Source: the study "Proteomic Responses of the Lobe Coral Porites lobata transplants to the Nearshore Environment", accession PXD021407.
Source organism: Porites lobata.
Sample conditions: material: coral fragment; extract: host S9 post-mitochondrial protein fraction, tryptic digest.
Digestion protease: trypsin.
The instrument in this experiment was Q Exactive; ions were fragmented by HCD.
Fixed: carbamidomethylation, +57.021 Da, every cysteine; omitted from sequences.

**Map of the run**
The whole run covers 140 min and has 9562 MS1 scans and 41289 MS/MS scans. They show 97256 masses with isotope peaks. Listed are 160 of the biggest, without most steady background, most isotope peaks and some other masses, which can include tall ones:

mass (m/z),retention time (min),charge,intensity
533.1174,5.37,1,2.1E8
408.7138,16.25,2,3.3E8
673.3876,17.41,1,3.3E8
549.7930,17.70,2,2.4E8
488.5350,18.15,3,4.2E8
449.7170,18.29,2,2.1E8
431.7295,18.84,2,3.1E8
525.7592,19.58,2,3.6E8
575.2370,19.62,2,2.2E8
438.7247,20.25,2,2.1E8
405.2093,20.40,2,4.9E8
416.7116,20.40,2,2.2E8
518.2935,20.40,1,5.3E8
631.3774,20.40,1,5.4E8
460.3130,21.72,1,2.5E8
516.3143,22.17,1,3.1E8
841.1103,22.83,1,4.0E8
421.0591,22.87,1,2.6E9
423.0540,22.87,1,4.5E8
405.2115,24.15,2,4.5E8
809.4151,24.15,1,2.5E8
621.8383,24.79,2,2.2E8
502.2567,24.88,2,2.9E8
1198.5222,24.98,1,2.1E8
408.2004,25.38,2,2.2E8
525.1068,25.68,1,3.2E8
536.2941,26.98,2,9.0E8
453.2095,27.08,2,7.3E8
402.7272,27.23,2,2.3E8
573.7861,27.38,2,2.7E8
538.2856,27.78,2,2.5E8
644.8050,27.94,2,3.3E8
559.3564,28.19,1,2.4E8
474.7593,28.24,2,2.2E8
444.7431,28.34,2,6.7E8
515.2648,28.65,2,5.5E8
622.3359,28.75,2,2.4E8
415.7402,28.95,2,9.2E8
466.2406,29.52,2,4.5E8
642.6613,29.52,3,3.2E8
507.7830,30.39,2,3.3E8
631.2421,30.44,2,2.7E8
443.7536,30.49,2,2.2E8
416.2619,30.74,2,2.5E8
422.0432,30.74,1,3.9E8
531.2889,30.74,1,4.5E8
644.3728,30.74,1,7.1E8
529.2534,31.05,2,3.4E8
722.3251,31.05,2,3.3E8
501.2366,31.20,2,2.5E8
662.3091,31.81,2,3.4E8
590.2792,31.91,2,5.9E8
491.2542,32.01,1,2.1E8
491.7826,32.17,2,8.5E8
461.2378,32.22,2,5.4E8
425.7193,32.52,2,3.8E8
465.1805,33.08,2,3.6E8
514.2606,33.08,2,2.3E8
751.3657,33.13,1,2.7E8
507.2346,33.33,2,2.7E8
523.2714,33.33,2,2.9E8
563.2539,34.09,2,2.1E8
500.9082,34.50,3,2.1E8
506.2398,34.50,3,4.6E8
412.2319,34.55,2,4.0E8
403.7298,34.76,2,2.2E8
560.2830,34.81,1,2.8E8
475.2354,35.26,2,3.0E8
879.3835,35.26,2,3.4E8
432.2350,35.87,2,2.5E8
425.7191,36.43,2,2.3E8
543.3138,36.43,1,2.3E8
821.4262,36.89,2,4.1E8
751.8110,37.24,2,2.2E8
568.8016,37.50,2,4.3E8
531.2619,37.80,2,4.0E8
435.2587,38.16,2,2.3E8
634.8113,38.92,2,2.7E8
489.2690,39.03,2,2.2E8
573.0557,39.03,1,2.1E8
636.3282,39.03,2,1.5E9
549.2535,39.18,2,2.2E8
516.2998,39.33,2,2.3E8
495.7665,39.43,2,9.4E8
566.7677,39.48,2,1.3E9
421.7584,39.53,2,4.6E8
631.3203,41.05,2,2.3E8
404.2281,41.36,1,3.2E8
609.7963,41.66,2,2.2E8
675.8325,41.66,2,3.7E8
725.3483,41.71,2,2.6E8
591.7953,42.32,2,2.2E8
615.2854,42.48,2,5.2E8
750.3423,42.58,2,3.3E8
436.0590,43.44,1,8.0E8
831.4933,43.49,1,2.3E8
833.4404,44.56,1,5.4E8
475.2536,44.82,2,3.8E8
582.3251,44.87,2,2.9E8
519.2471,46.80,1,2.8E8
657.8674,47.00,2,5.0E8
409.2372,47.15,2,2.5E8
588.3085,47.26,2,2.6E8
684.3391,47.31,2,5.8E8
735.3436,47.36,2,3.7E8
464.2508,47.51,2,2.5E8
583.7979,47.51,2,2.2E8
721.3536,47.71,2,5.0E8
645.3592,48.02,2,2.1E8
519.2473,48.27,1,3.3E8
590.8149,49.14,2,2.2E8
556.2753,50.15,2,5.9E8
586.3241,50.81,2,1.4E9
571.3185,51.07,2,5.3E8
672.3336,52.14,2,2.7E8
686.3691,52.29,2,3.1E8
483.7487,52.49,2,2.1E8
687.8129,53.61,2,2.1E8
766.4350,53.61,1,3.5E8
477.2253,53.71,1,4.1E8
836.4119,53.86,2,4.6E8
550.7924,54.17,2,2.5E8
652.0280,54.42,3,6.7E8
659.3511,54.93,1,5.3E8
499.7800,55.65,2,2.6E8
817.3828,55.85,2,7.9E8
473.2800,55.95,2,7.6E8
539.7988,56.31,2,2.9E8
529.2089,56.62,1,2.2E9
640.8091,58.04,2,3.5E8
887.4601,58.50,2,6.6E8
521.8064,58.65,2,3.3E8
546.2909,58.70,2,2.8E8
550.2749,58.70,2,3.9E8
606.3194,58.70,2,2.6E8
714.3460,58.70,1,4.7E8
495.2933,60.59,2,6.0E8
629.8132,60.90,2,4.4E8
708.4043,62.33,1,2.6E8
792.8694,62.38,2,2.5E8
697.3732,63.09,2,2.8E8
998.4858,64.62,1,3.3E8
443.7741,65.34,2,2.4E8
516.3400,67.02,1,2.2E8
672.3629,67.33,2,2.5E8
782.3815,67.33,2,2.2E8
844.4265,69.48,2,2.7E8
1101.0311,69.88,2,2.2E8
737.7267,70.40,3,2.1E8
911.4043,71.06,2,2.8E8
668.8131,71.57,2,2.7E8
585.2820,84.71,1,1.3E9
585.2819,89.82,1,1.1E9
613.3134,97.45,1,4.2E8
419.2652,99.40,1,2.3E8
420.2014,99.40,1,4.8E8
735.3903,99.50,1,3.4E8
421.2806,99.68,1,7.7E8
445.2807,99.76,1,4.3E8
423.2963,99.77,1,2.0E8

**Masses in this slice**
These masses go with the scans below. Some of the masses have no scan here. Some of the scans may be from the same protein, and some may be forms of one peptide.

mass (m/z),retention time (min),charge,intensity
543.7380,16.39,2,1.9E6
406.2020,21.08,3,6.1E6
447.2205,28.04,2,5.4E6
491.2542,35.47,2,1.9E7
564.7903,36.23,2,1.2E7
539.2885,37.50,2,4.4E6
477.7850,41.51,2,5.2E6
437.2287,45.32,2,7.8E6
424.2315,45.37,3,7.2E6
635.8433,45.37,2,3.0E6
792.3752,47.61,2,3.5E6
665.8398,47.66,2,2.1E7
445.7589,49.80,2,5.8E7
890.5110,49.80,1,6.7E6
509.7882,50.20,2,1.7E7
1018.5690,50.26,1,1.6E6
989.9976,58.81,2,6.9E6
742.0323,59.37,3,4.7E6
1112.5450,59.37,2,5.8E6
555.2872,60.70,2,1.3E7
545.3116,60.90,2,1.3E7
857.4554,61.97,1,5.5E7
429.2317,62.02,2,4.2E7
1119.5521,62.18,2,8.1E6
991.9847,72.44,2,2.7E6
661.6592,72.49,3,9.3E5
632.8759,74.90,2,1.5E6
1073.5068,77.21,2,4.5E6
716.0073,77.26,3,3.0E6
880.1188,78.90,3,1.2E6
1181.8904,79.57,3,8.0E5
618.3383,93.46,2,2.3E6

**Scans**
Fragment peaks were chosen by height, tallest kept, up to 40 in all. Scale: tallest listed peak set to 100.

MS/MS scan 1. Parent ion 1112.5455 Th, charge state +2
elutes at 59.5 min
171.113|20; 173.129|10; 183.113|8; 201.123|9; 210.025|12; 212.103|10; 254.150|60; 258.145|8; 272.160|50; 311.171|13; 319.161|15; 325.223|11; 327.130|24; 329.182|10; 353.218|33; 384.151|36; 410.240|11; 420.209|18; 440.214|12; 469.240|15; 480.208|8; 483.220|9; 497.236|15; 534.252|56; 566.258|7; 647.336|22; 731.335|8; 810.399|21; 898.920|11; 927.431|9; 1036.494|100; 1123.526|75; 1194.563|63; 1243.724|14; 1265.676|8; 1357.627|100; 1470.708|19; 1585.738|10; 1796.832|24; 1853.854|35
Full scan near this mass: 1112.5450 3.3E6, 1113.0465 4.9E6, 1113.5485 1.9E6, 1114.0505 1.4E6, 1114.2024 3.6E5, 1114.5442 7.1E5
Likeliest peptide: AVTVGPNDIYASPEYINTGDK
Estimated probability: 0.99
Labelled peaks: 319.161: y3; 420.209: y4; 534.252: y5; 647.336: y6; 810.399: y7; 1036.494: y9; 1123.526: y10; 1194.563: y11; 1357.627: y12; 1470.708: y13; 1585.738: y14; 1796.832: y16; 898.920: y16^2+; 1853.854: y17; 927.431: y17^2+; 171.113: b2; 272.160: b3; 254.150: b3-H2O; 353.218: b4-H2O; 410.240: b5-H2O; 173.129: int. VT-CO; 183.113: int. VT-H2O; 201.123: int. VT; 212.103: int. PN; 258.145: int. TVG; 311.171: int. INT-H2O; 327.130: int. PND; 329.182: int. INT; 384.151: int. GPND; 440.214: int. PNDI

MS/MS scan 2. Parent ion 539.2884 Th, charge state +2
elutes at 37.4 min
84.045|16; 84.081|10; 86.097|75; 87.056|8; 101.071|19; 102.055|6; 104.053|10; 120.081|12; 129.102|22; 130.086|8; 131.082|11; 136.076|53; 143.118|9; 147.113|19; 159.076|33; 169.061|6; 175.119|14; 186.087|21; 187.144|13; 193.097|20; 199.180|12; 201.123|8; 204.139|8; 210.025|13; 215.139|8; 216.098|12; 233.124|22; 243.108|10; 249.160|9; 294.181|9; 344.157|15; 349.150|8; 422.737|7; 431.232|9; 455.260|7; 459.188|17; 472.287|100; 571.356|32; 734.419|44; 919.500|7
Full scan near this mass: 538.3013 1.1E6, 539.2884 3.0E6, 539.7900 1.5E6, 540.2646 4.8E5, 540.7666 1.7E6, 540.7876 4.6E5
Likeliest peptide: TGGQYVPLSR
Estimated probability: 0.99
Labelled peaks: 175.119: y1; 472.287: y4; 571.356: y5; 734.419: y6; 919.500: y8; 159.076: b2; 216.098: b3; 344.157: b4; 455.260: y4-NH3; 422.737: y7-H2O^2+; 131.082: a2; 186.087: int. GQ; 201.123: int. LS; 243.108: int. GGQ; 349.150: int. GQY; 84.045: Imm-Q-NH3; 86.097: Imm-L/I; 101.071: Imm-Q; 136.076: Imm-Y

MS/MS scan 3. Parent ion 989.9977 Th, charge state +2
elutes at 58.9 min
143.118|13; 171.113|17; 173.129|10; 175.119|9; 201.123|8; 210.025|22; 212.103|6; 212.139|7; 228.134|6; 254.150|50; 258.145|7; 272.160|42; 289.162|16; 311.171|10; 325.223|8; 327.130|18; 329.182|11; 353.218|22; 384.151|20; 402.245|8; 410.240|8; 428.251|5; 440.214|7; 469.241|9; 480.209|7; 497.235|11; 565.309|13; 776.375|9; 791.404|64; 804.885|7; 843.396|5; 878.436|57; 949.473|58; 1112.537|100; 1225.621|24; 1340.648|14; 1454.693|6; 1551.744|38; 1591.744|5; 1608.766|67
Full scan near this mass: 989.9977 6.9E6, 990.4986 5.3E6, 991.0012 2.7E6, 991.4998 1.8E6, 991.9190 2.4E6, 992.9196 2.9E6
Likeliest peptide: AVTVGPNDIYASPEYINR
Estimated probability: 0.99
Labelled peaks: 175.119: y1; 289.162: y2; 402.245: y3; 565.309: y4; 791.404: y6; 878.436: y7; 949.473: y8; 1112.537: y9; 1225.621: y10; 1340.648: y11; 1454.693: y12; 1551.744: y13; 776.375: y13^2+; 1608.766: y14; 804.885: y14^2+; 171.113: b2; 272.160: b3; 428.251: b5; 1591.744: y14-NH3; 254.150: b3-H2O; 353.218: b4-H2O; 410.240: b5-H2O; 143.118: a2; 173.129: int. VT-CO; 201.123: int. VT; 212.103: int. PN; 228.134: int. IN; 258.145: int. TVG; 327.130: int. PND; 384.151: int. GPND; 440.214: int. PNDI

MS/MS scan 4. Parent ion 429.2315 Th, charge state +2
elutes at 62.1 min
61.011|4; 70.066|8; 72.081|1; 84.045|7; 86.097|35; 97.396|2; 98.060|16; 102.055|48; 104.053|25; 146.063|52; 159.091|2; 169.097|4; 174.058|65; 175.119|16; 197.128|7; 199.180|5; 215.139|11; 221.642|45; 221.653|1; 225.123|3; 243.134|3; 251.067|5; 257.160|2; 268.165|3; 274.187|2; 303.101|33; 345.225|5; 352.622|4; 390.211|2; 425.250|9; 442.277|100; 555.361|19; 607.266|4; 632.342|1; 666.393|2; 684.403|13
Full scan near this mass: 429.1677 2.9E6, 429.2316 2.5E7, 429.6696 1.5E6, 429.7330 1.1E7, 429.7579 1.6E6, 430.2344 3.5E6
Likeliest peptide: (ac)-MELPAVR
Estimated probability: 0.99
Labelled peaks: 175.119: y1; 274.187: y2; 345.225: y3; 442.277: y4; 221.642: y4^2+; 555.361: y5; 684.403: y6; 174.058: b1; 303.101: b2; 257.160: y2-NH3; 425.250: y4-NH3; 666.393: y6-H2O; 146.063: a1; 169.097: int. PA; 215.139: int. EL-CO; 225.123: int. EL-H2O; 243.134: int. EL; 268.165: int. PAV; 70.066: Imm-P; 72.081: Imm-V; 84.045: Imm-E-H2O; 86.097: Imm-L/I; 102.055: Imm-E; 104.053: Imm-M

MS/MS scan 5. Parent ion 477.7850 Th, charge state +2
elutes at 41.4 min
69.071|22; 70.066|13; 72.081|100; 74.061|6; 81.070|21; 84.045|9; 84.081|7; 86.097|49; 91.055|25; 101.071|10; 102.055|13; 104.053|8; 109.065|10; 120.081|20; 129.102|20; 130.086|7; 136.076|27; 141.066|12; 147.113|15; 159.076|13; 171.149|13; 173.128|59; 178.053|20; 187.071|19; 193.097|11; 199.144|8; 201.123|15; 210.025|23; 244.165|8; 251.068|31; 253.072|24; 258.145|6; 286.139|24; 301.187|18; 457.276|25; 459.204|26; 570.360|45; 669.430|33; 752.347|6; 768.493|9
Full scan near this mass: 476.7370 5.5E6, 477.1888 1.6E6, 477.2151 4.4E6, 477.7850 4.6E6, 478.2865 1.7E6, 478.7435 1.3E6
Likeliest peptide: ADLVVGVGPK
Estimated probability: 0.40
Alternatives: GEVLQAIPK (0.30); ADVLVGVGPK (0.15)
Labelled peaks, assuming the first: 147.113: y1; 244.165: y2; 301.187: y3; 457.276: y5; 768.493: y8; 187.071: b2; 129.102: y1-H2O; 130.086: y1-NH3; 159.076: a2; 70.066: Imm-P; 72.081: Imm-V; 84.081: Imm-K-NH3; 86.097: Imm-L/I

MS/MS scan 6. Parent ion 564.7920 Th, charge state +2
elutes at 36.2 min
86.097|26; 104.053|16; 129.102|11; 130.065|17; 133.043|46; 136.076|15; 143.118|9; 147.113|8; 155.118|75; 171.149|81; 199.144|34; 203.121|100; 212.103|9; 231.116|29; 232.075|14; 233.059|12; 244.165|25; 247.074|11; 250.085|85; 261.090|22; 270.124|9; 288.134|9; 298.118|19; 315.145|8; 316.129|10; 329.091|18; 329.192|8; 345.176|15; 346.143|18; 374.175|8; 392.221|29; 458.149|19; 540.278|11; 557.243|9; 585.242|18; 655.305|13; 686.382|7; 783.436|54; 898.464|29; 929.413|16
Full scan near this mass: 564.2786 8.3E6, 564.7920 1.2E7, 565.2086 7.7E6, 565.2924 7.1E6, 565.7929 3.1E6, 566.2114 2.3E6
Likeliest peptide: VMDPNTNLPK
Estimated probability: 0.99
Labelled peaks: 147.113: y1; 244.165: y2; 686.382: y6; 783.436: y7; 392.221: y7^2+; 898.464: y8; 231.116: b2; 346.143: b3; 557.243: b5; 129.102: y1-H2O; 203.121: a2; 540.278: int. PNTNL; 86.097: Imm-L/I; 104.053: Imm-M

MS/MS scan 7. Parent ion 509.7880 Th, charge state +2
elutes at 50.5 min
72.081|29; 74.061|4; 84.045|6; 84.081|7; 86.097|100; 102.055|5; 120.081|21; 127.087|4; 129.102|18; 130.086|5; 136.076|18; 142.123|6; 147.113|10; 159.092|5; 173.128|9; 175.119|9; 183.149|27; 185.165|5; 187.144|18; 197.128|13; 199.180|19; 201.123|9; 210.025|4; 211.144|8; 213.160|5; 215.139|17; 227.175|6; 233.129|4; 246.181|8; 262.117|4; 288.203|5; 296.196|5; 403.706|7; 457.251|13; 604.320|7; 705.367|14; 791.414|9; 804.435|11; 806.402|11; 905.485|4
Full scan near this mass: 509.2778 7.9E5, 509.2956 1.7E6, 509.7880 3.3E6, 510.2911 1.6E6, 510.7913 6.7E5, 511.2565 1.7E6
Likeliest peptide: ITVTFPGQR
Estimated probability: 0.95
Labelled peaks: 175.119: y1; 457.251: y4; 604.320: y5; 705.367: y6; 804.435: y7; 905.485: y8; 215.139: b2; 197.128: b2-H2O; 296.196: b3-H2O; 187.144: a2; 173.128: int. TV-CO; 201.123: int. TV; 72.081: Imm-V; 74.061: Imm-T; 84.045: Imm-Q-NH3; 86.097: Imm-L/I; 120.081: Imm-F

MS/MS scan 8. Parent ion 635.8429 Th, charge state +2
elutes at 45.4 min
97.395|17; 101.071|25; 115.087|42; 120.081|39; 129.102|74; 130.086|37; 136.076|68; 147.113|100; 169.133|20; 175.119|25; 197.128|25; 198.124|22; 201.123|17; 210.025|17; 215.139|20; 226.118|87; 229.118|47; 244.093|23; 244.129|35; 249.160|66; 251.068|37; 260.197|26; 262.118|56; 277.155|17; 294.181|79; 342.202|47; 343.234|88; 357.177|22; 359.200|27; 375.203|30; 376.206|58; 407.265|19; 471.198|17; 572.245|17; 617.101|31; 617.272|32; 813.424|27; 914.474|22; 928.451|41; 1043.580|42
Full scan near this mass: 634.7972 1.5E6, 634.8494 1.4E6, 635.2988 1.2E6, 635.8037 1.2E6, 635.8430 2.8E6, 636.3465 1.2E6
Likeliest peptide: AATLTHFADPVK
Estimated probability: 0.90
Labelled peaks: 147.113: y1; 343.234: y3; 914.474: y8; 244.129: b3; 813.424: b8; 928.451: b9; 129.102: y1-H2O; 130.086: y1-NH3; 226.118: b3-H2O; 115.087: a2; 471.198: int. HFAD; 120.081: Imm-F

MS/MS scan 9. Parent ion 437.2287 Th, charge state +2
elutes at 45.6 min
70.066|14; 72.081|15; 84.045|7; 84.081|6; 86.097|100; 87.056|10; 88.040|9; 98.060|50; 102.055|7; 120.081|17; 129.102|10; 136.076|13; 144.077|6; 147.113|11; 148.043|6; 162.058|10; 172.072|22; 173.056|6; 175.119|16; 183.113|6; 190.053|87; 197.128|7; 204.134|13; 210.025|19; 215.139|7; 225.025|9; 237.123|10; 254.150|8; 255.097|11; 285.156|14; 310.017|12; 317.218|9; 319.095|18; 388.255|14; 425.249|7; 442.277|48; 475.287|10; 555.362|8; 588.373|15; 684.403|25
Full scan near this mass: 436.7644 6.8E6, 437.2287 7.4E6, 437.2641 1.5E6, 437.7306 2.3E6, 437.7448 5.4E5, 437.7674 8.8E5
Relative to scan 4, this peptide measures about 15.99 Da heavier. Recurring here: scan 4's y1, y4, y5 and y6. Moved by the same mass: scan 4's b1 to 190.053, b2 to 319.095.
Likeliest peptide: (ac)-M(ox)ELPAVR
Estimated probability: 0.99
Labelled peaks: 175.119: y1; 442.277: y4; 555.362: y5; 684.403: y6; 190.053: b1; 319.095: b2; 425.249: y4-NH3; 255.097: b2-CH4SO; 162.058: a1; 70.066: Imm-P; 72.081: Imm-V; 84.045: Imm-E-H2O; 86.097: Imm-L/I; 102.055: Imm-E

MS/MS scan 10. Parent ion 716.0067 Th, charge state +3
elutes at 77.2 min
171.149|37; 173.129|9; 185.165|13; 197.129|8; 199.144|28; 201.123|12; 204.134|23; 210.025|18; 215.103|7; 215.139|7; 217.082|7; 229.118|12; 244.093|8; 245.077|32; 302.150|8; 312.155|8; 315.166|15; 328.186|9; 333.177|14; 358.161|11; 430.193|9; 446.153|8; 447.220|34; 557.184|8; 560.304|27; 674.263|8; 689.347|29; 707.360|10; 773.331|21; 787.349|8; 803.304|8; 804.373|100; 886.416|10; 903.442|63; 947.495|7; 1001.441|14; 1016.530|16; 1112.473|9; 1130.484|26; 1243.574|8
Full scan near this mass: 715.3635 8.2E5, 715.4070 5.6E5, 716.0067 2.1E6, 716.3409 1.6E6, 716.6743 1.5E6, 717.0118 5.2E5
Likeliest peptide: VVETGDGDLDELVDELNEGK
Estimated probability: 0.99
Labelled peaks: 204.134: y2; 333.177: y3; 447.220: y4; 560.304: y5; 689.347: y6; 804.373: y7; 903.442: y8; 1016.530: y9; 199.144: b2; 328.186: b3; 773.331: b8; 886.416: b9; 1001.441: b10; 1130.484: b11; 1243.574: b12; 315.166: y3-H2O; 430.193: y4-NH3; 787.349: y7-NH3; 1112.473: b11-H2O; 171.149: a2; 201.123: int. VE-CO; 215.103: int. VD; 217.082: int. DE-CO; 229.118: int. VE; 244.093: int. NE; 245.077: int. DE; 358.161: int. LDE

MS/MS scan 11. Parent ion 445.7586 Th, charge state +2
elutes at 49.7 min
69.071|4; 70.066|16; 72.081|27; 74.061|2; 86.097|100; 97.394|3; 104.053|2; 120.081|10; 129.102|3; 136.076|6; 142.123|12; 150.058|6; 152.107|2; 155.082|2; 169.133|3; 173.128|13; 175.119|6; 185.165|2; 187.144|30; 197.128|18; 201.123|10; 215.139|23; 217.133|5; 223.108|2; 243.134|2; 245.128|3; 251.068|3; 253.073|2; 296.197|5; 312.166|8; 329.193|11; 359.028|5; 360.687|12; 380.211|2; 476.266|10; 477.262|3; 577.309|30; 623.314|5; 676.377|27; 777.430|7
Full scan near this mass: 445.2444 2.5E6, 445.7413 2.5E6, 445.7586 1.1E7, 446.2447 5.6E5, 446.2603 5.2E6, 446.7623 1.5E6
Likeliest peptide: ITVTFPGR
Estimated probability: 0.99
Labelled peaks: 175.119: y1; 329.193: y3; 476.266: y4; 577.309: y5; 676.377: y6; 777.430: y7; 215.139: b2; 312.166: y3-NH3; 380.211: y7-H2O^2+; 197.128: b2-H2O; 296.197: b3-H2O; 187.144: a2; 155.082: int. PG; 173.128: int. TV-CO; 201.123: int. TV; 217.133: int. FP-CO; 245.128: int. FP; 70.066: Imm-P; 72.081: Imm-V; 74.061: Imm-T; 86.097: Imm-L/I; 120.081: Imm-F

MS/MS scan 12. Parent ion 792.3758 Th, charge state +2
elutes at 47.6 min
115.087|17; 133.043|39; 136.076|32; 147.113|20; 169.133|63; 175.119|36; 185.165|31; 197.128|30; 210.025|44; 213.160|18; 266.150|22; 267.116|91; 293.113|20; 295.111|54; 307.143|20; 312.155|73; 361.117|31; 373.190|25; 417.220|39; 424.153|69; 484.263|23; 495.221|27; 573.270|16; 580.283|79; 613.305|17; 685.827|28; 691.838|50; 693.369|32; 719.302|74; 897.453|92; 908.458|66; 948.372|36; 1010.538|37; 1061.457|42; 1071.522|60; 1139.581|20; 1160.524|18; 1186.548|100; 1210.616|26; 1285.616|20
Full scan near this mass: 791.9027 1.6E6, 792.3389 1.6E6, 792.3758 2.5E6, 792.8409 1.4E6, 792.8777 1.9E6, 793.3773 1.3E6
Likeliest peptide: GGSPVDYNTIYNQR
Estimated probability: 0.99
Labelled peaks: 175.119: y1; 417.220: y3; 580.283: y4; 693.369: y5; 908.458: y7; 1071.522: y8; 1186.548: y9; 1285.616: y10; 691.838: y11^2+; 495.221: b6-H2O; 312.155: int. PVD; 136.076: Imm-Y

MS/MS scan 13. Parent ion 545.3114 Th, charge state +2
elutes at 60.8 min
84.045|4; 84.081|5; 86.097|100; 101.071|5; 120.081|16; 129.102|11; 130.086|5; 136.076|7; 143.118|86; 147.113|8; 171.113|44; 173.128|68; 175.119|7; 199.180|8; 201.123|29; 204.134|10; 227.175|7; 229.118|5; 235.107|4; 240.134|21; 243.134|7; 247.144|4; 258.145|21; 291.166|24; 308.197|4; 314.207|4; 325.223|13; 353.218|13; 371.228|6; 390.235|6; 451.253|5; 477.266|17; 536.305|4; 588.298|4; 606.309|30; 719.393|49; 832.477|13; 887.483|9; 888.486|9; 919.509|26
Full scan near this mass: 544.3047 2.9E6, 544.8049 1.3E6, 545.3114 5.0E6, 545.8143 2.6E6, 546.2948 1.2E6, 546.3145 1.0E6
Likeliest peptide: GLSLLESVSGK
Estimated probability: 0.99
Labelled peaks: 147.113: y1; 204.134: y2; 291.166: y3; 390.235: y4; 477.266: y5; 606.309: y6; 719.393: y7; 832.477: y8; 919.509: y9; 171.113: b2; 258.145: b3; 371.228: b4; 129.102: y1-H2O; 130.086: y1-NH3; 588.298: y6-H2O; 451.253: y9-H2O^2+; 240.134: b3-H2O; 353.218: b4-H2O; 143.118: a2; 536.305: p-H2O^2+; 173.128: int. LS-CO; 199.180: int. LL-CO; 201.123: int. LS; 227.175: int. LL; 243.134: int. LE; 314.207: int. LSL; 84.045: Imm-E-H2O; 84.081: Imm-K-NH3; 86.097: Imm-L/I

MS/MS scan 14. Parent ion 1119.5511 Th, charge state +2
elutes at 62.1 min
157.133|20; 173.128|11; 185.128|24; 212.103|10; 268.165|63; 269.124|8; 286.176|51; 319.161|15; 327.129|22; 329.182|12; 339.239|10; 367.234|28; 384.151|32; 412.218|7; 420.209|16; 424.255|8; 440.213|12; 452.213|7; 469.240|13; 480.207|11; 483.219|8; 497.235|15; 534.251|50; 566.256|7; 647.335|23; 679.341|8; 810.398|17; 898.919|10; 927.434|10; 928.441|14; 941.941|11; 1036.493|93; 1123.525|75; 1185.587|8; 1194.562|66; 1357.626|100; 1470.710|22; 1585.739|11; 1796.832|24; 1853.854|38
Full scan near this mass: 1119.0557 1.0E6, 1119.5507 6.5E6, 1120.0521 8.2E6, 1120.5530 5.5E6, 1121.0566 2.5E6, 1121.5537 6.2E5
Likeliest peptide: unknown

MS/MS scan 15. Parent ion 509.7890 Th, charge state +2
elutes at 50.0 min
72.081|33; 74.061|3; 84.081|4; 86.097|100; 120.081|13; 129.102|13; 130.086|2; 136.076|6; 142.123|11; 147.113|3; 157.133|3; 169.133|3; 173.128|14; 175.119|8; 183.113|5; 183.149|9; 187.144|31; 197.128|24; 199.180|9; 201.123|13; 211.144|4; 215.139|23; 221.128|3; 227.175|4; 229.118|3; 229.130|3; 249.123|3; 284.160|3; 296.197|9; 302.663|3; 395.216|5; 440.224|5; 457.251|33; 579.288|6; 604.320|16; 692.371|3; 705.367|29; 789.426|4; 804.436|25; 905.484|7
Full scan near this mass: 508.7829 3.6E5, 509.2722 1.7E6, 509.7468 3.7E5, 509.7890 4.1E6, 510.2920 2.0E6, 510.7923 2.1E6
Same precursor as scan 7 and at about the same time. The peaks in common include that scan's b2, y1, y4, y5, y6, y7 and y8.
Likeliest peptide: ITVTFPGQR
Estimated probability: 0.95
Labelled peaks: 175.119: y1; 457.251: y4; 229.130: y4^2+; 604.320: y5; 302.663: y5^2+; 705.367: y6; 804.436: y7; 905.484: y8; 215.139: b2; 440.224: y4-NH3; 197.128: b2-H2O; 296.197: b3-H2O; 187.144: a2; 173.128: int. TV-CO; 183.113: int. TV-H2O; 201.123: int. TV; 221.128: int. TF-CO; 249.123: int. TF; 72.081: Imm-V; 74.061: Imm-T; 86.097: Imm-L/I; 120.081: Imm-F

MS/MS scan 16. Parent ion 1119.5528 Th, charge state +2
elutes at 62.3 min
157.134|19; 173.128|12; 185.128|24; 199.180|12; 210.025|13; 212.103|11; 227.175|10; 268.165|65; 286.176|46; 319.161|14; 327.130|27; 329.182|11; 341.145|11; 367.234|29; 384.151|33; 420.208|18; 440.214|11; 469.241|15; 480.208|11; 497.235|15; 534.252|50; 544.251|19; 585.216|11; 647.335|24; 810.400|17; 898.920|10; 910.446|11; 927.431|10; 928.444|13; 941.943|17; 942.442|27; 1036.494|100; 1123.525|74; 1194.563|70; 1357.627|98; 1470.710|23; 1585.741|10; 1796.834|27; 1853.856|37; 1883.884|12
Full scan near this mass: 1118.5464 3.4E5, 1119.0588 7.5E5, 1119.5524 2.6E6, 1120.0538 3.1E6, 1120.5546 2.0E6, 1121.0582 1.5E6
Likeliest peptide: none found

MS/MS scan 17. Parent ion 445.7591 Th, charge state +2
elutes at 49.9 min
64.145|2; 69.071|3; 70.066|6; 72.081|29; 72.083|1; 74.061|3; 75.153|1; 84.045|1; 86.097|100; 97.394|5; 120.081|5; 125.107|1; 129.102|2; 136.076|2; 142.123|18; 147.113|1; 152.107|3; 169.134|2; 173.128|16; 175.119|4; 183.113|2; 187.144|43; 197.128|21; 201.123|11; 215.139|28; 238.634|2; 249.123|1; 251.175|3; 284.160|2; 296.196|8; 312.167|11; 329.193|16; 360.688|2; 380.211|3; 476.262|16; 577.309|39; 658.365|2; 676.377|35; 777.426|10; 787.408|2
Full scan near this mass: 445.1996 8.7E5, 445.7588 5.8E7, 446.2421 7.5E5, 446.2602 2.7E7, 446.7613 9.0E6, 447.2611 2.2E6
Same precursor as scan 11 and at about the same time. The peaks in common include scan 11's b2, y1, y3, y4, y5, y6 and y7.
Likeliest peptide: ITVTFPGR
Estimated probability: 0.99
Labelled peaks: 175.119: y1; 329.193: y3; 476.262: y4; 238.634: y4^2+; 577.309: y5; 676.377: y6; 777.426: y7; 215.139: b2; 312.167: y3-NH3; 658.365: y6-H2O; 380.211: y7-H2O^2+; 197.128: b2-H2O; 296.196: b3-H2O; 187.144: a2; 173.128: int. TV-CO; 183.113: int. TV-H2O; 201.123: int. TV; 249.123: int. TF; 70.066: Imm-P; 72.081: Imm-V; 74.061: Imm-T; 86.097: Imm-L/I; 120.081: Imm-F

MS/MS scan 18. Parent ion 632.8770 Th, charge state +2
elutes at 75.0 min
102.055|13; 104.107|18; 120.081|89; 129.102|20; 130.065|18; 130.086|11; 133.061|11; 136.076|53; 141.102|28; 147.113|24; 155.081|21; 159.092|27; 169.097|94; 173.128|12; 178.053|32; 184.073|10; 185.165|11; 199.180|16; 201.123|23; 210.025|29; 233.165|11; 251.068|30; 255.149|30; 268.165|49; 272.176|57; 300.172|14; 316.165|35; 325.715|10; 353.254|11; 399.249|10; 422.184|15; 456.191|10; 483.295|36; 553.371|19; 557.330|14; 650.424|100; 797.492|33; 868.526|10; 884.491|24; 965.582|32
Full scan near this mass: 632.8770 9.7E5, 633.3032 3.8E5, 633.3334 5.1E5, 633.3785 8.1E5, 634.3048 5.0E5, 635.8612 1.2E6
Likeliest peptide: WLPAFPPPVIK
Estimated probability: 0.99
Labelled peaks: 147.113: y1; 553.371: y5; 650.424: y6; 325.715: y6^2+; 797.492: y7; 399.249: y7^2+; 868.526: y8; 965.582: y9; 483.295: y9^2+; 300.172: b2; 129.102: y1-H2O; 130.086: y1-NH3; 272.176: a2; 141.102: int. PA-CO; 169.097: int. PA; 316.165: int. PAF; 120.081: Imm-F; 159.092: Imm-W

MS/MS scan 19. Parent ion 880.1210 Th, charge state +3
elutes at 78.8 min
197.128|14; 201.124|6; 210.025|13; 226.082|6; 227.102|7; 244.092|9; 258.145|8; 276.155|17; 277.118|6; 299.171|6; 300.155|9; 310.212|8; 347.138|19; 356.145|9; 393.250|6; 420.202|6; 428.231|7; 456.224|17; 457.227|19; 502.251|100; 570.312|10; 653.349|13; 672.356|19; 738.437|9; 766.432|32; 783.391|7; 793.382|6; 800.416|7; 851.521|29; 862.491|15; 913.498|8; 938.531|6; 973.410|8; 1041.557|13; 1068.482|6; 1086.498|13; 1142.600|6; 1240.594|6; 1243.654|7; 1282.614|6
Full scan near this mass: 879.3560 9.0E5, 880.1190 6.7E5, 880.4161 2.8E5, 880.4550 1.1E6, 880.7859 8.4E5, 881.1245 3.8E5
Likeliest peptide: SLDEGLQDDIPVITTGALQGIPEEK
Estimated probability: 0.99
Labelled peaks: 276.155: y2; 502.251: y4; 672.356: y6; 800.416: y7; 913.498: y8; 1041.557: y10; 1142.600: y11; 1243.654: y12; 201.124: b2; 973.410: b9; 1086.498: b10; 1282.614: b12; 258.145: y2-H2O; 783.391: y7-NH3; 1068.482: b10-H2O; 197.128: int. PV; 227.102: int. PE; 244.092: int. QD; 299.171: int. GLQ; 300.155: int. EGL; 310.212: int. IPV; 356.145: int. PEE

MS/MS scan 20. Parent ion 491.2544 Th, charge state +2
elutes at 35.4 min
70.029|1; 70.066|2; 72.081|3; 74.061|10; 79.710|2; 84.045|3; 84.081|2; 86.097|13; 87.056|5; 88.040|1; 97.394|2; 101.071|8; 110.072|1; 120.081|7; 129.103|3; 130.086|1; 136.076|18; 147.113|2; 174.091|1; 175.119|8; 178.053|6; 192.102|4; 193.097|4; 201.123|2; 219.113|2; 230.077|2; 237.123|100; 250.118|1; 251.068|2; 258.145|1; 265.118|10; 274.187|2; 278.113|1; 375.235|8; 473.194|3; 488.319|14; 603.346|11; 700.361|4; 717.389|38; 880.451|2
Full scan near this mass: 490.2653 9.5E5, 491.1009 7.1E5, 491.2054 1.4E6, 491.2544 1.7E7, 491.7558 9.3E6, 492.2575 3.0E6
Likeliest peptide: TYNDLTVR
Estimated probability: 0.99
Labelled peaks: 175.119: y1; 274.187: y2; 375.235: y3; 488.319: y4; 603.346: y5; 717.389: y6; 880.451: y7; 265.118: b2; 700.361: y6-NH3; 74.061: a1; 237.123: a2; 201.123: int. TV; 230.077: int. ND; 250.118: int. YN-CO; 278.113: int. YN; 72.081: Imm-V; 86.097: Imm-L/I; 87.056: Imm-N; 88.040: Imm-D; 136.076: Imm-Y

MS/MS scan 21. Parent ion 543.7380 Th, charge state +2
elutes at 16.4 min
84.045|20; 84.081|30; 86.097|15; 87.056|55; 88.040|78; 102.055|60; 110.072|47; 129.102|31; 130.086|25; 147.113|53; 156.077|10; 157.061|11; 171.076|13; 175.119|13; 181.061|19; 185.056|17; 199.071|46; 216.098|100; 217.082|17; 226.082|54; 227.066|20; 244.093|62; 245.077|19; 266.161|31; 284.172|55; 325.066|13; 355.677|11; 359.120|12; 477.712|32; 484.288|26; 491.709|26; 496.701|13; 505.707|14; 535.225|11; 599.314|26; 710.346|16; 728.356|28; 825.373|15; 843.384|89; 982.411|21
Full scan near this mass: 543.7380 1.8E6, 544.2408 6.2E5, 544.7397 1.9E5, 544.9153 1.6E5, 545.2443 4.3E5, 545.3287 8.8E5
Likeliest peptide: NEDEDSIHK
Estimated probability: 0.99
Labelled peaks: 147.113: y1; 284.172: y2; 484.288: y4; 599.314: y5; 728.356: y6; 843.384: y7; 244.093: b2; 359.120: b3; 129.102: y1-H2O; 130.086: y1-NH3; 266.161: y2-H2O; 710.346: y6-H2O; 355.677: y6-H2O^2+; 825.373: y7-H2O; 477.712: y8-H2O^2+; 226.082: b2-H2O; 227.066: b2-NH3; 87.056: a1; 216.098: a2; 535.225: p-NH3^2+; 217.082: int. ED-CO; 245.077: int. ED; 84.045: Imm-E-H2O; 84.081: Imm-K-NH3; 86.097: Imm-L/I; 88.040: Imm-D; 102.055: Imm-E; 110.072: Imm-H

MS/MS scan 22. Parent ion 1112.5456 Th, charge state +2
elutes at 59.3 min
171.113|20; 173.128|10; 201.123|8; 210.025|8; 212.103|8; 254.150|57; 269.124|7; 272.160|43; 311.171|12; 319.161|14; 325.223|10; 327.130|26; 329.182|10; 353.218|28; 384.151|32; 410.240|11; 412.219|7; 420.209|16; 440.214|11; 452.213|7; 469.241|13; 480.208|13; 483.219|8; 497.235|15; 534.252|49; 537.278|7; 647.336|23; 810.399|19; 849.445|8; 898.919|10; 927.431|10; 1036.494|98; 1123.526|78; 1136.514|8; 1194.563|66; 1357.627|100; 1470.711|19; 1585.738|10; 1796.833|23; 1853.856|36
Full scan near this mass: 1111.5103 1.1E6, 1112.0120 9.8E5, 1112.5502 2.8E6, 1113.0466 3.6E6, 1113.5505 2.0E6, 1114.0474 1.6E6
The same precursor as scan 1 and at about the same time. The peaks in common include that scan's y11, y12, y13, y14, y16, y16^2+, y17 and y17^2+.
Likeliest peptide: AVTVGPNDIYASPEYINTGDK
Estimated probability: 0.99
Labelled peaks: 319.161: y3; 420.209: y4; 534.252: y5; 647.336: y6; 810.399: y7; 1036.494: y9; 1123.526: y10; 1194.563: y11; 1357.627: y12; 1470.711: y13; 1585.738: y14; 1796.833: y16; 898.919: y16^2+; 1853.856: y17; 927.431: y17^2+; 171.113: b2; 272.160: b3; 254.150: b3-H2O; 353.218: b4-H2O; 410.240: b5-H2O; 849.445: b9-H2O; 173.128: int. VT-CO; 201.123: int. VT; 212.103: int. PN; 269.124: int. GPN; 311.171: int. INT-H2O; 327.130: int. PND; 329.182: int. INT; 384.151: int. GPND; 440.214: int. PNDI

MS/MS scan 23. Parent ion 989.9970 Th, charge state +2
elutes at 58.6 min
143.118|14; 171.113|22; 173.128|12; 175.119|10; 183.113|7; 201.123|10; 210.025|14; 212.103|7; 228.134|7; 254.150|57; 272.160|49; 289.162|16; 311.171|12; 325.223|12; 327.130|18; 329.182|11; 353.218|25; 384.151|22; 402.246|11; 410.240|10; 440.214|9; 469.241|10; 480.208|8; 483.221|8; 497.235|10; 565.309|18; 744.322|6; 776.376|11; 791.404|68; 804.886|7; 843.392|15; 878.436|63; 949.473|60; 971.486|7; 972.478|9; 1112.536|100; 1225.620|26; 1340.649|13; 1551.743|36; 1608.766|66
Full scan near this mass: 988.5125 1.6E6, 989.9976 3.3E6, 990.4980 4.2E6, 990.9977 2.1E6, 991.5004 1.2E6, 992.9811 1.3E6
Same precursor as scan 3 and at about the same time. The peaks in common include scan 3's y8, y9, y10, y11, y13, y13^2+, y14 and y14^2+.
Likeliest peptide: AVTVGPNDIYASPEYINR
Estimated probability: 0.99
Labelled peaks: 175.119: y1; 289.162: y2; 402.246: y3; 565.309: y4; 791.404: y6; 878.436: y7; 949.473: y8; 1112.536: y9; 1225.620: y10; 1340.649: y11; 1551.743: y13; 776.376: y13^2+; 1608.766: y14; 804.886: y14^2+; 171.113: b2; 272.160: b3; 254.150: b3-H2O; 353.218: b4-H2O; 410.240: b5-H2O; 143.118: a2; 173.128: int. VT-CO; 183.113: int. VT-H2O; 201.123: int. VT; 212.103: int. PN; 228.134: int. IN; 327.130: int. PND; 384.151: int. GPND; 440.214: int. PNDI

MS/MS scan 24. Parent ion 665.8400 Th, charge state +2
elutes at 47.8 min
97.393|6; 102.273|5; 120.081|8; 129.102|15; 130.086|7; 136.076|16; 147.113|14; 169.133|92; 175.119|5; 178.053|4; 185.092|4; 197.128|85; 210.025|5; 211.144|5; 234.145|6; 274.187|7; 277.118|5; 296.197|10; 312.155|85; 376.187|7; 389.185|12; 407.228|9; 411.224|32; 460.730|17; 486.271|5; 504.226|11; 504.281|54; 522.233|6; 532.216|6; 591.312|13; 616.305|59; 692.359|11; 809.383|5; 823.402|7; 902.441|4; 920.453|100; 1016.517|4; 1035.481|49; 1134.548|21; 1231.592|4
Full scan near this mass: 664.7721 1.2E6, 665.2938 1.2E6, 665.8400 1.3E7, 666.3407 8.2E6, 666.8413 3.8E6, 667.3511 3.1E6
Likeliest peptide: VPVDPMTSPPYK
Estimated probability: 0.99
Labelled peaks: 147.113: y1; 407.228: y3; 504.281: y4; 591.312: y5; 692.359: y6; 823.402: y7; 920.453: y8; 460.730: y8^2+; 1035.481: y9; 1134.548: y10; 1231.592: y11; 616.305: y11^2+; 197.128: b2; 296.197: b3; 411.224: b4; 129.102: y1-H2O; 130.086: y1-NH3; 486.271: y4-H2O; 902.441: y8-H2O; 809.383: b8-H2O; 169.133: a2; 185.092: int. SP; 312.155: int. PVD; 136.076: Imm-Y

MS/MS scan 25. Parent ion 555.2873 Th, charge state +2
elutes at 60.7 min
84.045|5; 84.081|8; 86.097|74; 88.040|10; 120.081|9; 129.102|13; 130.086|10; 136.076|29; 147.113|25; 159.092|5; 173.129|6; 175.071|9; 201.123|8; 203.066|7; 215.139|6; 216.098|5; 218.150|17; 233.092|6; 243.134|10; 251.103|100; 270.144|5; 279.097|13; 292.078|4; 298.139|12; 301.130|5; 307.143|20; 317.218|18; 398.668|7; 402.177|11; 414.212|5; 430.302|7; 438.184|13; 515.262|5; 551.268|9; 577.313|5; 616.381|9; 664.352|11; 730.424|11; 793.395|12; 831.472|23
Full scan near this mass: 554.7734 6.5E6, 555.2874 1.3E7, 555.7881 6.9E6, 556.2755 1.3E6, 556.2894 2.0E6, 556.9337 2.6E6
Likeliest peptide: DYTNWIVAK
Estimated probability: 0.99
Labelled peaks: 147.113: y1; 218.150: y2; 317.218: y3; 430.302: y4; 616.381: y5; 730.424: y6; 831.472: y7; 279.097: b2; 129.102: y1-H2O; 130.086: y1-NH3; 201.123: y2-NH3; 88.040: a1; 251.103: a2; 216.098: int. TN; 301.130: int. NW; 402.177: int. TNW; 414.212: int. NWI; 515.262: int. TNWI; 84.081: Imm-K-NH3; 86.097: Imm-L/I; 136.076: Imm-Y; 159.092: Imm-W

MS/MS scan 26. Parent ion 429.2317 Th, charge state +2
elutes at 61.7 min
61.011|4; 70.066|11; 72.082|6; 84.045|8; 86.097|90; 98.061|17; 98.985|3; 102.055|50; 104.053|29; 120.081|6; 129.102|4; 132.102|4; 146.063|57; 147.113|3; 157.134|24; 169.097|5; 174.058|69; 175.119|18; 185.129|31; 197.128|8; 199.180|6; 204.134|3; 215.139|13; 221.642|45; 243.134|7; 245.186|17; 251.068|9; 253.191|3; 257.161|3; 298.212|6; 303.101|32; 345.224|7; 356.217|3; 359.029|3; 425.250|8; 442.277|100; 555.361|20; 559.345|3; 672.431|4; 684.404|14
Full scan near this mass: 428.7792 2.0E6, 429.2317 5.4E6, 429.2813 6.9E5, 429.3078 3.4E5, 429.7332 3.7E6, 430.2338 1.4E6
Same precursor as scan 4 and at about the same time. Shared peaks include scan 4's b1, b2, y1, y3, y4, y4^2+, y5 and y6.
Likeliest peptide: (ac)-MELPAVR
Estimated probability: 0.99
Labelled peaks: 175.119: y1; 345.224: y3; 442.277: y4; 221.642: y4^2+; 555.361: y5; 684.404: y6; 174.058: b1; 303.101: b2; 257.161: y2-NH3; 425.250: y4-NH3; 146.063: a1; 169.097: int. PA; 215.139: int. EL-CO; 243.134: int. EL; 70.066: Imm-P; 72.082: Imm-V; 84.045: Imm-E-H2O; 86.097: Imm-L/I; 102.055: Imm-E; 104.053: Imm-M

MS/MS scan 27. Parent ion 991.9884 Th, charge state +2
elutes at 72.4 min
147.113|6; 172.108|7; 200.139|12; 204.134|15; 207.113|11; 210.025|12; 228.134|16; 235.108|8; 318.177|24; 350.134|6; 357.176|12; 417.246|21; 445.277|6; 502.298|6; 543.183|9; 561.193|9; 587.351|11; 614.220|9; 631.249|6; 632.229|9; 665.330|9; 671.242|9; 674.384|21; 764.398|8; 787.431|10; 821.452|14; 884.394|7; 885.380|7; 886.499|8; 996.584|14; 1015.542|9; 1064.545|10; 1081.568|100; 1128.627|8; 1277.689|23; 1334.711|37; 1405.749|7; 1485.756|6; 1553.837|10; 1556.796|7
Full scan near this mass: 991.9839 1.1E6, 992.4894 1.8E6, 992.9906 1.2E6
Likeliest peptide: SFDNGGAGPVPYFSGIVNGK
Estimated probability: 0.99
Labelled peaks: 147.113: y1; 204.134: y2; 318.177: y3; 417.246: y4; 587.351: y6; 674.384: y7; 821.452: y8; 1081.568: y10; 1277.689: y12; 1334.711: y13; 1405.749: y14; 235.108: b2; 350.134: b3; 1064.545: y10-NH3; 561.193: b6-NH3; 631.249: b7-H2O; 632.229: b7-NH3; 884.394: b10-H2O; 885.380: b10-NH3; 207.113: a2; 665.330: int. PYFSGI
Probable second peptide in the scan: GSPGMPEMLSPGGALVGAGLGK, charge 2, m/z 992.01; its peaks: 445.277: y5; 502.298: y6; 996.584: y12; 1553.837: y17

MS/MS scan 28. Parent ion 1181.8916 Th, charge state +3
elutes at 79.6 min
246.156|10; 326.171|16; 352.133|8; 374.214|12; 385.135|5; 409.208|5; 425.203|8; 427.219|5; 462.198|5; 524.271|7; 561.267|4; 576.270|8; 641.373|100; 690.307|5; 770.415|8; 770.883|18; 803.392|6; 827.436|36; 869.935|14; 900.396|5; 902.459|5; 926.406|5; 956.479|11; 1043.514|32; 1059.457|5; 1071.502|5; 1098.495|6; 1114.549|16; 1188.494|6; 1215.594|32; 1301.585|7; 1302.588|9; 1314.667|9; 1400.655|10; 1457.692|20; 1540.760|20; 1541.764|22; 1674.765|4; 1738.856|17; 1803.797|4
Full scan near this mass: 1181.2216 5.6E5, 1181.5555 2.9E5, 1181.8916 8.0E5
Likeliest peptide: YGMFPSNYVELVGESEPTPEVTASEGEPGLQAR as its M+3 isotope
Estimated probability: 0.99
Labelled peaks: 246.156: y2; 374.214: y3; 641.373: y6; 770.415: y7; 827.436: y8; 956.479: y9; 1043.514: y10; 1114.549: y11; 1215.594: y12; 1314.667: y13; 1540.760: y15; 770.883: y15^2+; 1738.856: y17; 869.935: y17^2+; 352.133: b3; 1059.457: b9; 1188.494: b10; 1301.585: b11; 1400.655: b12; 326.171: int. PEV; 425.203: int. EPTP; 427.219: int. TPEV; 462.198: int. PSNY; 524.271: int. PTPEV; 561.267: int. PSNYV; 690.307: int. PSNYVE; 1302.588: b11 13C; 1541.764: y15 13C

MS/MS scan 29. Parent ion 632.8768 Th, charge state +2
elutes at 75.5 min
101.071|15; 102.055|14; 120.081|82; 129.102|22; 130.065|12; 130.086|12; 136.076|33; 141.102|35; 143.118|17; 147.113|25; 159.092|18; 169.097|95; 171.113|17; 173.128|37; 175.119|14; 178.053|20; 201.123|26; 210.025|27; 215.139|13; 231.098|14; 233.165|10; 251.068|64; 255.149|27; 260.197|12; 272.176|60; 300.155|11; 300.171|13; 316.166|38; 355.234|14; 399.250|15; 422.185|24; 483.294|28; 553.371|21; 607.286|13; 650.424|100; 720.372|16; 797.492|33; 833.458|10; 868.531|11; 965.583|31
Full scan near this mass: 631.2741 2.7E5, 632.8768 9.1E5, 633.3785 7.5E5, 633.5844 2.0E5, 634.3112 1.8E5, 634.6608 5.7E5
The same precursor as scan 18. Shared peaks include scan 18's y1, y5, y6, y7, y7^2+, y8, y9 and y9^2+.
Likeliest peptide: WLPAFPPPVIK
Estimated probability: 0.99
Labelled peaks: 147.113: y1; 260.197: y2; 553.371: y5; 650.424: y6; 797.492: y7; 399.250: y7^2+; 868.531: y8; 965.583: y9; 483.294: y9^2+; 300.171: b2; 129.102: y1-H2O; 130.086: y1-NH3; 272.176: a2; 141.102: int. PA-CO; 169.097: int. PA; 316.166: int. PAF; 120.081: Imm-F; 159.092: Imm-W

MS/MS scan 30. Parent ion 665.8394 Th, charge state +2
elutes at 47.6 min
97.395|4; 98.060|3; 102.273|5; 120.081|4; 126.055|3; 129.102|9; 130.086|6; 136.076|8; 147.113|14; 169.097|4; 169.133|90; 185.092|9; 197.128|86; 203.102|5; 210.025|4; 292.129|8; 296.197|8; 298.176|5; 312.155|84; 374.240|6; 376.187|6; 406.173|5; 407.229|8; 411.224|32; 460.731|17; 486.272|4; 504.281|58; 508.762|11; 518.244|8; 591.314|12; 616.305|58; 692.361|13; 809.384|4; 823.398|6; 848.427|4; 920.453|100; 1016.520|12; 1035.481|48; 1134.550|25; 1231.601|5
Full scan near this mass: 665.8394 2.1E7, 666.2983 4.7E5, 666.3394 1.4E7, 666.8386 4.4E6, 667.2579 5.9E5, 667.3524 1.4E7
The same precursor as scan 24 and at about the same time. The peaks in common include scan 24's y6, y7, y8, y8^2+, y9, y10, y11 and y11^2+.
Likeliest peptide: VPVDPMTSPPYK
Estimated probability: 0.99
Labelled peaks: 147.113: y1; 407.229: y3; 504.281: y4; 591.314: y5; 692.361: y6; 823.398: y7; 920.453: y8; 460.731: y8^2+; 1035.481: y9; 518.244: y9^2+; 1134.550: y10; 1231.601: y11; 616.305: y11^2+; 197.128: b2; 296.197: b3; 411.224: b4; 129.102: y1-H2O; 130.086: y1-NH3; 486.272: y4-H2O; 809.384: b8-H2O; 169.133: a2; 185.092: int. SP; 312.155: int. PVD; 136.076: Imm-Y

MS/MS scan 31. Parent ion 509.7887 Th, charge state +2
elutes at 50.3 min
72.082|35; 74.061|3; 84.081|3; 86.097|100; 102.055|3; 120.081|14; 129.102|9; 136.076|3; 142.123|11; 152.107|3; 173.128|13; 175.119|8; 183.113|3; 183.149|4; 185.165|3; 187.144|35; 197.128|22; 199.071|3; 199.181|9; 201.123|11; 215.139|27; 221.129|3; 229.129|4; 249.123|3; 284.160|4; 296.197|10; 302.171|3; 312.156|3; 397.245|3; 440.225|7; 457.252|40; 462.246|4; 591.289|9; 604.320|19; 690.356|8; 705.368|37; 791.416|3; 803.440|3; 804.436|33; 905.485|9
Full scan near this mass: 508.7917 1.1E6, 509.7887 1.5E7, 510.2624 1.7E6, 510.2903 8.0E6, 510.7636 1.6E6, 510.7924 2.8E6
Same precursor as scan 15 and at about the same time. Recurring here: that scan's b2, y1, y4, y4^2+, y5, y6, y7 and y8.
Likeliest peptide: ITVTFPGQR
Estimated probability: 0.98
Labelled peaks: 175.119: y1; 457.252: y4; 229.129: y4^2+; 604.320: y5; 705.368: y6; 804.436: y7; 905.485: y8; 215.139: b2; 440.225: y4-NH3; 197.128: b2-H2O; 296.197: b3-H2O; 397.245: b4-H2O; 187.144: a2; 173.128: int. TV-CO; 183.113: int. TV-H2O; 201.123: int. TV; 221.129: int. TF-CO; 249.123: int. TF; 284.160: int. TVT-H2O; 302.171: int. TVT; 72.082: Imm-V; 74.061: Imm-T; 86.097: Imm-L/I; 120.081: Imm-F

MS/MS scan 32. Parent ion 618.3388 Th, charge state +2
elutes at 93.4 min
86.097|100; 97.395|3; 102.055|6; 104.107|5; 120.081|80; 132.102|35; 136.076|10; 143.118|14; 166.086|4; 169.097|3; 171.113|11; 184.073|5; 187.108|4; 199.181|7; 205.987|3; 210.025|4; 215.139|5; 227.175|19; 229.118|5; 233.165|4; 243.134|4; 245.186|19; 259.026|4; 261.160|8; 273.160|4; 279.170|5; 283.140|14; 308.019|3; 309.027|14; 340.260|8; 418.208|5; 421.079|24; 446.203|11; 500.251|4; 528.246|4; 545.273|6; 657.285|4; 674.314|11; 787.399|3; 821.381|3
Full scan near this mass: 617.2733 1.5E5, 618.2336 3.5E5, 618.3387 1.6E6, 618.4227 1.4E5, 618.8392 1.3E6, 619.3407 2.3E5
Likeliest peptide: no peptide assigned

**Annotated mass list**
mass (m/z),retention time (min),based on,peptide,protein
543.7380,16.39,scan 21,NEDEDSIHK,Large ribosomal subunit protein eL31 (A0ABN8RBZ9)
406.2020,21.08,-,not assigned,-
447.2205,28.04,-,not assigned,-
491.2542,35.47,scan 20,TYNDLTVR,Choloylglycine hydrolase/NAAA C-terminal domain-containing protein (A0ABN8NE59)
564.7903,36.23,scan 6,VMDPNTNLPK,Drebrin-like protein (A0ABN8NYH6)
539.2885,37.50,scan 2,TGGQYVPLSR,VWFA domain-containing protein (A0ABN8QHI9)
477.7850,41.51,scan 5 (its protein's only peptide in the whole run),ADLVVGVGPK (only a guess),"NACHT domain-containing protein (A0ABN8RFN5), if the peptide is right (rests on one peptide)"
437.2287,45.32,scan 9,(ac)-M(ox)ELPAVR,Serine protease (A0ABN8QNN2)
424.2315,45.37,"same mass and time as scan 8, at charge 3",AATLTHFADPVK,Choloylglycine hydrolase/NAAA C-terminal domain-containing protein (A0ABN8NE59)
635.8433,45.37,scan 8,AATLTHFADPVK,Choloylglycine hydrolase/NAAA C-terminal domain-containing protein (A0ABN8NE59)
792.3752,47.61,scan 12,GGSPVDYNTIYNQR,VWFA domain-containing protein (A0ABN8QHI9)
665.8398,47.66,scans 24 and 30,VPVDPMTSPPYK,Serine protease (A0ABN8QNN2)
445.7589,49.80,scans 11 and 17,ITVTFPGR,Serine protease (A0ABN8QNN2)
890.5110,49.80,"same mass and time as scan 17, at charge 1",ITVTFPGR,Serine protease (A0ABN8QNN2)
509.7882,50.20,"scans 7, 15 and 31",ITVTFPGQR,a variant or close relative of Serine protease (A0ABN8QNN2)
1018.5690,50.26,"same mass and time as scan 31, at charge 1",ITVTFPGQR,a variant or close relative of Serine protease (A0ABN8QNN2)
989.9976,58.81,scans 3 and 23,AVTVGPNDIYASPEYINR,a variant or close relative of Serine protease (A0ABN8QNN2)
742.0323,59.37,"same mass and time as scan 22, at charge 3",AVTVGPNDIYASPEYINTGDK,Serine protease (A0ABN8QNN2)
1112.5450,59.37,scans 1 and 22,AVTVGPNDIYASPEYINTGDK,Serine protease (A0ABN8QNN2)
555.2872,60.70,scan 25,DYTNWIVAK,Choloylglycine hydrolase/NAAA C-terminal domain-containing protein (A0ABN8NE59)
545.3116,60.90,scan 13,GLSLLESVSGK,Serine protease (A0ABN8QNN2)
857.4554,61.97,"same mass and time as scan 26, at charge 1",(ac)-MELPAVR,Serine protease (A0ABN8QNN2)
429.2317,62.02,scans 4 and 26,(ac)-MELPAVR,Serine protease (A0ABN8QNN2)
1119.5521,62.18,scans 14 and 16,not assigned,-
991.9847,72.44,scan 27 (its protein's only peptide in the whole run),SFDNGGAGPVPYFSGIVNGK,Uncharacterized protein (A0ABN8N6D6) (rests on one peptide)
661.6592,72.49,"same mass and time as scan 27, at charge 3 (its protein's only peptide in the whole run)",SFDNGGAGPVPYFSGIVNGK,Uncharacterized protein (A0ABN8N6D6) (rests on one peptide)
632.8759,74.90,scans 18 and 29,WLPAFPPPVIK,ATP-grasp domain-containing protein (A0ABN8PN97)
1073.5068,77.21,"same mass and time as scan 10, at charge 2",VVETGDGDLDELVDELNEGK,Drebrin-like protein (A0ABN8NYH6)
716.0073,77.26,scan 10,VVETGDGDLDELVDELNEGK,Drebrin-like protein (A0ABN8NYH6)
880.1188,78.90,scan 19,SLDEGLQDDIPVITTGALQGIPEEK,ATP-grasp domain-containing protein (A0ABN8PN97)
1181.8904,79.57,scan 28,YGMFPSNYVELVGESEPTPEVTASEGEPGLQAR as its M+3 isotope,Drebrin-like protein (A0ABN8NYH6)
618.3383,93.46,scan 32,not assigned,-

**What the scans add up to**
- Scans 1, 3, 4, 7, 9, 11, 13, 15, 17, 22, 23, 24, 26, 30 and 31: 7 peptides of Serine protease (PLOB_00008936, A0ABN8QNN2) or of its close relatives.
- Scans 2 and 12: 2 peptides of VWFA domain-containing protein (PLOB_00005118, A0ABN8QHI9). These scans cover residues 220-229 and 327-340 of its 393 residues.
- Scans 6, 10 and 28: 3 peptides of Drebrin-like protein (PLOB_00031842, A0ABN8NYH6). These scans cover residues 53-72, 80-89 and 486-518 of its 571 residues.
- Scans 8, 20 and 25: 3 peptides of Choloylglycine hydrolase/NAAA C-terminal domain-containing protein (PLOB_00011373, A0ABN8NE59). These scans cover residues 266-277, 303-311 and 322-329 of its 371 residues.
- Scans 18, 19 and 29: 2 peptides of ATP-grasp domain-containing protein (PLOB_00044118, A0ABN8PN97). These scans cover residues 89-124 of its 387 residues.